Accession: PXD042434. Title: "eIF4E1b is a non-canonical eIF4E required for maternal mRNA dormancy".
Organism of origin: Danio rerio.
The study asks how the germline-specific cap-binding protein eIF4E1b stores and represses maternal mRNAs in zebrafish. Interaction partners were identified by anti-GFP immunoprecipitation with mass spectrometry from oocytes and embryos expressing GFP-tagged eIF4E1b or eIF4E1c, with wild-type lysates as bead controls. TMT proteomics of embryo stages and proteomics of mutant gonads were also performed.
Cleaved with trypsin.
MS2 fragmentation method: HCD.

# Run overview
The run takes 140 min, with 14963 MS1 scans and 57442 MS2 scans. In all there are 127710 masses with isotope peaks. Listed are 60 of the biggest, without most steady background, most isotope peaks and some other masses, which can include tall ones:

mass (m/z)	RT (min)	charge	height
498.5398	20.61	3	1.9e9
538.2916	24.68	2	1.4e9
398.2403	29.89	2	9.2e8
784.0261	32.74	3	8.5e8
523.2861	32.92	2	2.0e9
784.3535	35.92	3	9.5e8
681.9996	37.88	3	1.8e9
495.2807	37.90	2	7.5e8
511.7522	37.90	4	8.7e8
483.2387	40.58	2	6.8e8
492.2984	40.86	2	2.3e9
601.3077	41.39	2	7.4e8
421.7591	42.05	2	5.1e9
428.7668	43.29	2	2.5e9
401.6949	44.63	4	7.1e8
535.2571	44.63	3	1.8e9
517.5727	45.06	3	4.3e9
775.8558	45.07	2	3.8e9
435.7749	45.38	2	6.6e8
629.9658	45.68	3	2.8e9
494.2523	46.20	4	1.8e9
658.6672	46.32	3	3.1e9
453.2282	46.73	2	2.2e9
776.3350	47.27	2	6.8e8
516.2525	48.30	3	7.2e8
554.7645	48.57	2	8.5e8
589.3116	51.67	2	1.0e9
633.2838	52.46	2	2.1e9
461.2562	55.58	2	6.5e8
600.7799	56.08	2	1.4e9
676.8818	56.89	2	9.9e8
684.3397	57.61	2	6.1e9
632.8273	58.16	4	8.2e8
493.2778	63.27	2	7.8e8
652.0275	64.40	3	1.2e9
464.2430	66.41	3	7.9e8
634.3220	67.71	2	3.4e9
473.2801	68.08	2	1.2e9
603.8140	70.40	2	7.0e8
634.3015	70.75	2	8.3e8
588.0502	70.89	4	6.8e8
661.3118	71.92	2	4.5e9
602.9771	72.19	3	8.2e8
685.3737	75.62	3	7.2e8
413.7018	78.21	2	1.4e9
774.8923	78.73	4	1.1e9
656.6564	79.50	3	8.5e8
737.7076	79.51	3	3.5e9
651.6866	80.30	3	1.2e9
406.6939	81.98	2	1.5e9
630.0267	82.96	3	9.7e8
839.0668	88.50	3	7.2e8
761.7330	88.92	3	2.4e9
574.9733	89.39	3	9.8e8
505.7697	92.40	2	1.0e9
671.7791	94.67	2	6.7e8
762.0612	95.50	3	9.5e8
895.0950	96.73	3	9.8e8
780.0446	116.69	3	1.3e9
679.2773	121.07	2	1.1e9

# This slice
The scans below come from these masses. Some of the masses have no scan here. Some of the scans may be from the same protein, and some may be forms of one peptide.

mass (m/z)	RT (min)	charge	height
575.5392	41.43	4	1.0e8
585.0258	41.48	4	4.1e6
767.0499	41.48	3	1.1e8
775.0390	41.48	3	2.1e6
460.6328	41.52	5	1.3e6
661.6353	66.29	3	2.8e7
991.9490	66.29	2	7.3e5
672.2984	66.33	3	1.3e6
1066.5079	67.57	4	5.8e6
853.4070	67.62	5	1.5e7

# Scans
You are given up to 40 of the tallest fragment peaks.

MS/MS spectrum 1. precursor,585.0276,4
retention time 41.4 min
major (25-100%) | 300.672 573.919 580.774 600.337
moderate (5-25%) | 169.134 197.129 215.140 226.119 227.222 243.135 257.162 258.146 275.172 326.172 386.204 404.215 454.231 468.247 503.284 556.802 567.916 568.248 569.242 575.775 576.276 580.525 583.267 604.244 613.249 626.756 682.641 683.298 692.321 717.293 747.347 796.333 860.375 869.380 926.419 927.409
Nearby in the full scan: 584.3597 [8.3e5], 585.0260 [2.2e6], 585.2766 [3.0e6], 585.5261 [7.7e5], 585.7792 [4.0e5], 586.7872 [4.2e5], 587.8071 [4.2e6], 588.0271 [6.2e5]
Peaks accounted for: 275.172 -> y2, 404.215 -> y3, 503.284 -> y4, 600.337 -> y5, 300.672 -> y5 2+, 556.802 -> y10 2+, 926.419 -> y16 2+, 613.249 -> b10 2+, 869.380 -> b15 2+, 257.162 -> y2-H2O, 258.146 -> y2-NH3, 386.204 -> y3-H2O, 468.247 -> b4-H2O, 927.409 -> b8-H2O, 604.244 -> b10-H2O 2+, 717.293 -> b12-H2O 2+, 796.333 -> b14-H2O 2+, 860.375 -> b15-H2O 2+, 580.525 -> parent-H2O 4+, 580.774 -> parent-NH3 4+, 169.134 -> internal PV-CO, 197.129 -> internal PV, 326.172 -> internal PVE, 454.231 -> internal PVEQ
What it could be:
#1 EDKLDTENIEPEASKPVEQK with a potassium ion in place of a proton (+37.956 Da) (unlocalised) (tentative)

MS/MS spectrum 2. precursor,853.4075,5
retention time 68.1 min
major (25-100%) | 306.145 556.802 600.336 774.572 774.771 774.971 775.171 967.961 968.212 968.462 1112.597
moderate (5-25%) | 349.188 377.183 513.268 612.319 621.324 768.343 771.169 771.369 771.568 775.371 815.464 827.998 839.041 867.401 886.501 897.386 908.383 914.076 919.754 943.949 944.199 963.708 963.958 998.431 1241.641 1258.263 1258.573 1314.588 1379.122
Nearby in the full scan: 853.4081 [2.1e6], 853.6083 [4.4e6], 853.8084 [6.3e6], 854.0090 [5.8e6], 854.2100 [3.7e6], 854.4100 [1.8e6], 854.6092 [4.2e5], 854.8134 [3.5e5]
Peaks accounted for: 600.336 -> y5, 815.464 -> y7, 886.501 -> y8, 1112.597 -> y10, 556.802 -> y10 2+, 1241.641 -> y11, 621.324 -> y11 2+, 612.319 -> y11-H2O 2+, 306.145 -> b3-H2O, 377.183 -> b4-H2O, 513.268 -> internal PEASK
What it could be:
#1 EPPAPPVEETDETWEEKEDKLDTENIEPEASKPVEQK (tentative)

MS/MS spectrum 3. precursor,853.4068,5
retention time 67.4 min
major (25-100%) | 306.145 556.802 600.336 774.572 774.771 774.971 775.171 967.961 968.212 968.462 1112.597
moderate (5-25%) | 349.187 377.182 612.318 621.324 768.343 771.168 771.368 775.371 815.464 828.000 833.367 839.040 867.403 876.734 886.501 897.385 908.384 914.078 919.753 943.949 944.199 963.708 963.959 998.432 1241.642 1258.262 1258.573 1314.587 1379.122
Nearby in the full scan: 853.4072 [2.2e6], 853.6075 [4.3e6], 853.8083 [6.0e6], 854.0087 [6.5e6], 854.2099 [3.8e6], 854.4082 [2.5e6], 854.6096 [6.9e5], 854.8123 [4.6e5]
Peaks accounted for: 600.336 -> y5, 815.464 -> y7, 886.501 -> y8, 1112.597 -> y10, 556.802 -> y10 2+, 1241.642 -> y11, 621.324 -> y11 2+, 612.318 -> y11-H2O 2+, 306.145 -> b3-H2O, 377.182 -> b4-H2O
What it could be:
#1 EPPAPPVEETDETWEEKEDKLDTENIEPEASKPVEQK (tentative)

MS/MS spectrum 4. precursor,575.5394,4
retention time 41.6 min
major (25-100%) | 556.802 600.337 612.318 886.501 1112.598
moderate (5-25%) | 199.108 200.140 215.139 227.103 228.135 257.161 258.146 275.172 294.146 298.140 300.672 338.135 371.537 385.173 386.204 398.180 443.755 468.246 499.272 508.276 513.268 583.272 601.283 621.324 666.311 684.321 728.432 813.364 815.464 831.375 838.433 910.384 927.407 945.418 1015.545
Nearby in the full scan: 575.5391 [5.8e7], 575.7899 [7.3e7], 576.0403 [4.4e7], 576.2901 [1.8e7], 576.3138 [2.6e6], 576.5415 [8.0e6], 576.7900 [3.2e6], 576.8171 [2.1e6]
Peaks accounted for: 275.172 -> y2, 600.337 -> y5, 300.672 -> y5 2+, 728.432 -> y6, 815.464 -> y7, 886.501 -> y8, 443.755 -> y8 2+, 1015.545 -> y9, 508.276 -> y9 2+, 1112.598 -> y10, 556.802 -> y10 2+, 371.537 -> y10 3+, 621.324 -> y11 2+, 601.283 -> b5, 831.375 -> b7, 945.418 -> b8, 257.161 -> y2-H2O, 258.146 -> y2-NH3, 386.204 -> y3-H2O, 499.272 -> y9-H2O 2+, 612.318 -> y11-H2O 2+, 468.246 -> b4-H2O, 583.272 -> b5-H2O, 684.321 -> b6-H2O, 813.364 -> b7-H2O, 927.407 -> b8-H2O, 199.108 -> internal EP-CO, 200.140 -> internal NI-CO, 227.103 -> internal EP, 228.135 -> internal NI, 298.140 -> internal PEA, 385.173 -> internal PEAS, 513.268 -> internal PEASK
What it could be:
#1 EDKLDTENIEPEASKPVEQK (confident)

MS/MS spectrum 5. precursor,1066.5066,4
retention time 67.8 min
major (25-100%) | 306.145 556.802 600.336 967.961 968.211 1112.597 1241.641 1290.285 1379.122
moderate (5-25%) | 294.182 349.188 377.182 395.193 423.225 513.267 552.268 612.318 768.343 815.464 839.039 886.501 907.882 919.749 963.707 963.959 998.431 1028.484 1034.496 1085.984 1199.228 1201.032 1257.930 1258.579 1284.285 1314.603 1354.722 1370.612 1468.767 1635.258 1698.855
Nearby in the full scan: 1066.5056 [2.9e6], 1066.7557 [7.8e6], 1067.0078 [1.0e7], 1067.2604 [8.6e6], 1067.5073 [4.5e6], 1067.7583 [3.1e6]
Against scan 4, this peptide measures about 1963.87 Da heavier. The peaks in common include scan 4's y5, y7, y8, y10 and y10 2+.
Peaks accounted for: 600.336 -> y5, 815.464 -> y7, 886.501 -> y8, 1112.597 -> y10, 556.802 -> y10 2+, 1241.641 -> y11, 1354.722 -> y12, 1468.767 -> y13, 1698.855 -> y15, 1034.496 -> y26 3+, 1257.930 -> y32 3+, 1290.285 -> y33 3+, 395.193 -> b4, 612.318 -> y11-H2O 2+, 306.145 -> b3-H2O, 377.182 -> b4-H2O, 294.182 -> internal PPV, 423.225 -> internal PPVE, 513.267 -> internal PEASK, 552.268 -> internal PPVEE
What it could be:
#1 EPPAPPVEETDETWEEKEDKLDTENIEPEASKPVEQK (fairly confident)

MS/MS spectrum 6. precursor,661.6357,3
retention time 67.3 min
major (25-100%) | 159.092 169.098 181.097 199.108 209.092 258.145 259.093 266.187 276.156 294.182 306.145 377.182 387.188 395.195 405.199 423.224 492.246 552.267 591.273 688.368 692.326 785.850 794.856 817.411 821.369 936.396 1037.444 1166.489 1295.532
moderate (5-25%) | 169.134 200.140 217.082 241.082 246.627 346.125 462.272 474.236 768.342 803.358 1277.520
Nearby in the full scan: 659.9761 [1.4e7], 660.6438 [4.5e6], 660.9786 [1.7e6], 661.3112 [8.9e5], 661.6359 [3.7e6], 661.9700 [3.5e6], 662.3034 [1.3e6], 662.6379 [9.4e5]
Peaks accounted for: 276.156 -> y2, 405.199 -> y3, 591.273 -> y4, 692.326 -> y5, 821.369 -> y6, 936.396 -> y7, 1037.444 -> y8, 1166.489 -> y9, 1295.532 -> y10, 794.856 -> y13 2+, 395.195 -> b4, 492.246 -> b5, 688.368 -> b7, 817.411 -> b8, 258.145 -> y2-H2O, 387.188 -> y3-H2O, 803.358 -> y6-H2O, 1277.520 -> y10-H2O, 785.850 -> y13-H2O 2+, 209.092 -> b2-H2O, 306.145 -> b3-H2O, 377.182 -> b4-H2O, 474.236 -> b5-H2O, 199.108 -> a2, 169.098 -> internal PA, 217.082 -> internal TD, 241.082 -> internal EE-H2O, 259.093 -> internal EE, 294.182 -> internal PPV, 346.125 -> internal ETD, 423.224 -> internal PPVE, 462.272 -> internal PAPPV, 552.267 -> internal PPVEE, 159.092 -> immonium W
What it could be:
#1 EPPAPPVEETDETWEEK (confident)

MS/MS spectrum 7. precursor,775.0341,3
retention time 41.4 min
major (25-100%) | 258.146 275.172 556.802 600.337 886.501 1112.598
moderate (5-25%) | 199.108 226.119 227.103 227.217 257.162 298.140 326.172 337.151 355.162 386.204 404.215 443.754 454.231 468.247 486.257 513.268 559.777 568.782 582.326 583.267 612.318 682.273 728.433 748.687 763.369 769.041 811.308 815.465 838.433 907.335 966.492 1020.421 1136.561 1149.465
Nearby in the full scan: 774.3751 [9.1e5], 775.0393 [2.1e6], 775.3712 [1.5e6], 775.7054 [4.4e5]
Peaks accounted for: 275.172 -> y2, 404.215 -> y3, 600.337 -> y5, 728.433 -> y6, 815.465 -> y7, 886.501 -> y8, 443.754 -> y8 2+, 1112.598 -> y10, 556.802 -> y10 2+, 486.257 -> b4, 257.162 -> y2-H2O, 258.146 -> y2-NH3, 386.204 -> y3-H2O, 582.326 -> y5-H2O, 612.318 -> y11-H2O 2+, 355.162 -> b3-H2O, 468.247 -> b4-H2O, 199.108 -> internal EP-CO, 227.103 -> internal EP, 298.140 -> internal PEA, 326.172 -> internal PVE, 454.231 -> internal NIEP, 513.268 -> internal PEASK
What it could be:
#1 EDKLDTENIEPEASKPVEQK with an aluminium ion in place of three protons (+23.958 Da); the site is not settled (tentative)

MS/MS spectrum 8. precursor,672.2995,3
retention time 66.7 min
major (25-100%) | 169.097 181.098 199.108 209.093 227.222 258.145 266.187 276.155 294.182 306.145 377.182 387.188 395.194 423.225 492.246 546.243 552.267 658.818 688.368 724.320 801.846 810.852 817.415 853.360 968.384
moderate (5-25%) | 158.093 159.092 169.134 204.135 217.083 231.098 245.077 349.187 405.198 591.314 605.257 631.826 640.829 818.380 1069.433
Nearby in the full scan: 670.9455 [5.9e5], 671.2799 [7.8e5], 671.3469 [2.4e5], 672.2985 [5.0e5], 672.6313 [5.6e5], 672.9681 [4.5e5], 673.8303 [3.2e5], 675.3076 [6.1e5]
Relative to scan 6, this peptide measures about 31.99 Da heavier. Recurring here: scan 6's b4, b5, b7, b8, y2 and y3. Shifted by that mass, divided by the ion's charge: scan 6's y5 to 724.320, y6 to 853.360, y7 to 968.384, y8 to 1069.433, y13 2+ to 810.852.
Peaks accounted for: 276.155 -> y2, 405.198 -> y3, 724.320 -> y5, 853.360 -> y6, 968.384 -> y7, 1069.433 -> y8, 810.852 -> y13 2+, 395.194 -> b4, 492.246 -> b5, 688.368 -> b7, 817.415 -> b8, 258.145 -> y2-H2O, 387.188 -> y3-H2O, 605.257 -> y4-H2O, 801.846 -> y13-H2O 2+, 209.093 -> b2-H2O, 306.145 -> b3-H2O, 377.182 -> b4-H2O, 199.108 -> a2, 169.097 -> internal PA, 217.083 -> internal TD, 231.098 -> internal ET, 245.077 -> internal DE, 294.182 -> internal PPV, 423.225 -> internal PPVE, 552.267 -> internal PPVEE, 591.314 -> internal PAPPVE, 159.092 -> immonium W
What it could be:
#1 EPPAPPVEETDETW(+31.99)EEK (fairly confident)

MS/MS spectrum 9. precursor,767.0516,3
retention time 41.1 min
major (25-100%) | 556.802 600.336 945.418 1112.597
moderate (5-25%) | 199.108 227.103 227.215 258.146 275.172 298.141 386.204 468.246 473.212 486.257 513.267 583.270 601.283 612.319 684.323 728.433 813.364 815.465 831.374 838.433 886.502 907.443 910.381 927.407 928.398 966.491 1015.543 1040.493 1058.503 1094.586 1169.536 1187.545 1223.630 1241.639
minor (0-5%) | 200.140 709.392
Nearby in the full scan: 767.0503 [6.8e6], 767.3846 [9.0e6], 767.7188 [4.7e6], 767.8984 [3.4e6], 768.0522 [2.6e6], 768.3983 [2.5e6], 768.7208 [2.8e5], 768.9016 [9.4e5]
Same neutral mass as scan 4, in a different charge state and at about the same time. The peaks in common include that scan's y2, y5, y6, y7, y8, y9, y10 and y10 2+.
Peaks accounted for: 275.172 -> y2, 600.336 -> y5, 728.433 -> y6, 815.465 -> y7, 886.502 -> y8, 1015.543 -> y9, 1112.597 -> y10, 556.802 -> y10 2+, 1241.639 -> y11, 907.443 -> y16 2+, 486.257 -> b4, 601.283 -> b5, 831.374 -> b7, 945.418 -> b8, 473.212 -> b8 2+, 1058.503 -> b9, 1187.545 -> b10, 258.146 -> y2-NH3, 386.204 -> y3-H2O, 1094.586 -> y10-H2O, 1223.630 -> y11-H2O, 612.319 -> y11-H2O 2+, 468.246 -> b4-H2O, 583.270 -> b5-H2O, 684.323 -> b6-H2O, 813.364 -> b7-H2O, 927.407 -> b8-H2O, 928.398 -> b8-NH3, 1040.493 -> b9-H2O, 1169.536 -> b10-H2O, 199.108 -> internal EP-CO, 227.103 -> internal EP, 298.141 -> internal PEA, 513.267 -> internal PEASK
What it could be:
#1 EDKLDTENIEPEASKPVEQK (confident)

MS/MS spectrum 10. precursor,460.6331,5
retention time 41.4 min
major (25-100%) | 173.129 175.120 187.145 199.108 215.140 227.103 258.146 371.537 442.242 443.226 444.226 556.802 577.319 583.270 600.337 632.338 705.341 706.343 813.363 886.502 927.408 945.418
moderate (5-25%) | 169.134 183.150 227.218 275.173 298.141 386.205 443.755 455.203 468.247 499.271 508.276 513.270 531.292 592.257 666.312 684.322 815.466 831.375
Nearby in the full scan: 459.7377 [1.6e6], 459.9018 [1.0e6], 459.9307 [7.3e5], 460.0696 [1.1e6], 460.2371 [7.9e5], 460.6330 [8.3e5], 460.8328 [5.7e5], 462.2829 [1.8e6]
The same neutral mass as scan 4, at another charge and at about the same time. Recurring here: scan 4's y2, y5, y7, y8, y8 2+, y9 2+, y10 2+ and y10 3+.
Peaks accounted for: 275.173 -> y2, 600.337 -> y5, 815.466 -> y7, 886.502 -> y8, 443.755 -> y8 2+, 508.276 -> y9 2+, 556.802 -> y10 2+, 371.537 -> y10 3+, 831.375 -> b7, 945.418 -> b8, 258.146 -> y2-NH3, 386.205 -> y3-H2O, 499.271 -> y9-H2O 2+, 468.247 -> b4-H2O, 583.270 -> b5-H2O, 684.322 -> b6-H2O, 813.363 -> b7-H2O, 927.408 -> b8-H2O, 199.108 -> internal EP-CO, 227.103 -> internal EP, 298.141 -> internal PEA, 513.270 -> internal PEASK
What it could be:
#1 EDKLDTENIEPEASKPVEQK (fairly confident)

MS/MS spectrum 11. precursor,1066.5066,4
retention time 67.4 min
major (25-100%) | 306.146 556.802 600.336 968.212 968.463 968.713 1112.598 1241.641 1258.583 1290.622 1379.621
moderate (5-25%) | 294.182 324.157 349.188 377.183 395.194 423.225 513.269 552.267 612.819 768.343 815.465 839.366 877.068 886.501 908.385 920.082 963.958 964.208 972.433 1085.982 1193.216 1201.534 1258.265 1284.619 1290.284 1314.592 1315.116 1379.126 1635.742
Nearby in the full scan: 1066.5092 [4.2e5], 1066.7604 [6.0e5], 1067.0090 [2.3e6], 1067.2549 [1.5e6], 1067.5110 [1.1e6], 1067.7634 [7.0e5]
Same precursor as scan 5 and at about the same time. Shared peaks include that scan's b4, y5, y7, y8, y10, y10 2+, y11 and y33 3+.
Peaks accounted for: 600.336 -> y5, 815.465 -> y7, 886.501 -> y8, 1112.598 -> y10, 556.802 -> y10 2+, 1241.641 -> y11, 1290.284 -> y33 3+, 324.157 -> b3, 395.194 -> b4, 306.146 -> b3-H2O, 377.183 -> b4-H2O, 294.182 -> internal PPV, 423.225 -> internal PPVE, 513.269 -> internal PEASK, 552.267 -> internal PPVEE
What it could be:
#1 EPPAPPVEETDETWEEKEDKLDTENIEPEASKPVEQK (tentative)

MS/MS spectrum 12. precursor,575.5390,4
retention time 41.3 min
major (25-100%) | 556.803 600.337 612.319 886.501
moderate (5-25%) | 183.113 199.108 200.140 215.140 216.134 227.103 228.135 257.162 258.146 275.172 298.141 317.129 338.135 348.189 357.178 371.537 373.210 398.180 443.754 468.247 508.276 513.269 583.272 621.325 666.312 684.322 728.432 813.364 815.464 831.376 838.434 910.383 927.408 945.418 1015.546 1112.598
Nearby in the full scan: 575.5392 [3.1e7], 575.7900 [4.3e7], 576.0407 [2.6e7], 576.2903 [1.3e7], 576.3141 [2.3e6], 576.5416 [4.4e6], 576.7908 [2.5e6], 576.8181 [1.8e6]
Same precursor as scan 4 and at about the same time. Shared peaks include that scan's y8, y8 2+, y9, y9 2+, y10, y10 2+, y10 3+ and y11 2+.
Peaks accounted for: 275.172 -> y2, 600.337 -> y5, 728.432 -> y6, 815.464 -> y7, 886.501 -> y8, 443.754 -> y8 2+, 1015.546 -> y9, 508.276 -> y9 2+, 1112.598 -> y10, 556.803 -> y10 2+, 371.537 -> y10 3+, 621.325 -> y11 2+, 831.376 -> b7, 945.418 -> b8, 257.162 -> y2-H2O, 258.146 -> y2-NH3, 612.319 -> y11-H2O 2+, 468.247 -> b4-H2O, 583.272 -> b5-H2O, 684.322 -> b6-H2O, 813.364 -> b7-H2O, 927.408 -> b8-H2O, 199.108 -> internal EP-CO, 200.140 -> internal NI-CO, 216.134 -> internal SK, 227.103 -> internal EP, 228.135 -> internal NI, 298.141 -> internal PEA, 357.178 -> internal ENI, 513.269 -> internal PEASK
What it could be:
#1 EDKLDTENIEPEASKPVEQK (confident)

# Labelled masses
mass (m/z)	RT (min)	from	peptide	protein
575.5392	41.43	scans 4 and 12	EDKLDTENIEPEASKPVEQK	eif4g1a
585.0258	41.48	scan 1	EDKLDTENIEPEASKPVEQK + a potassium ion in place of a proton (+37.956 Da) (site open) (only a guess)	eif4g1a, if the peptide is right
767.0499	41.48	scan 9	EDKLDTENIEPEASKPVEQK	eif4g1a
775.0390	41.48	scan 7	EDKLDTENIEPEASKPVEQK plus an aluminium ion in place of three protons (+23.958 Da), site not determined (only a guess)	eif4g1a, if the peptide is right
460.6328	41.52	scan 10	EDKLDTENIEPEASKPVEQK	eif4g1a
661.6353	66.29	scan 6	EPPAPPVEETDETWEEK	eif4g1a
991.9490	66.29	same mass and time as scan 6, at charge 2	EPPAPPVEETDETWEEK	eif4g1a
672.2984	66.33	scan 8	EPPAPPVEETDETW(+31.99)EEK	eif4g1a
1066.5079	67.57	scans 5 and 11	EPPAPPVEETDETWEEKEDKLDTENIEPEASKPVEQK	eif4g1a
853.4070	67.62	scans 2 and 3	EPPAPPVEETDETWEEKEDKLDTENIEPEASKPVEQK (uncertain)	eif4g1a, if the peptide is right

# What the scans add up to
- Scans 4, 5, 6, 8, 9, 10 and 12: 3 peptides of Eukaryotic translation initiation factor 4 gamma 1a isoform X1 (eif4g1a, A0A8M3B020). These scans cover residues 591-627 of its 1640 residues. Scans 1, 2, 3, 7 and 11 may belong here too.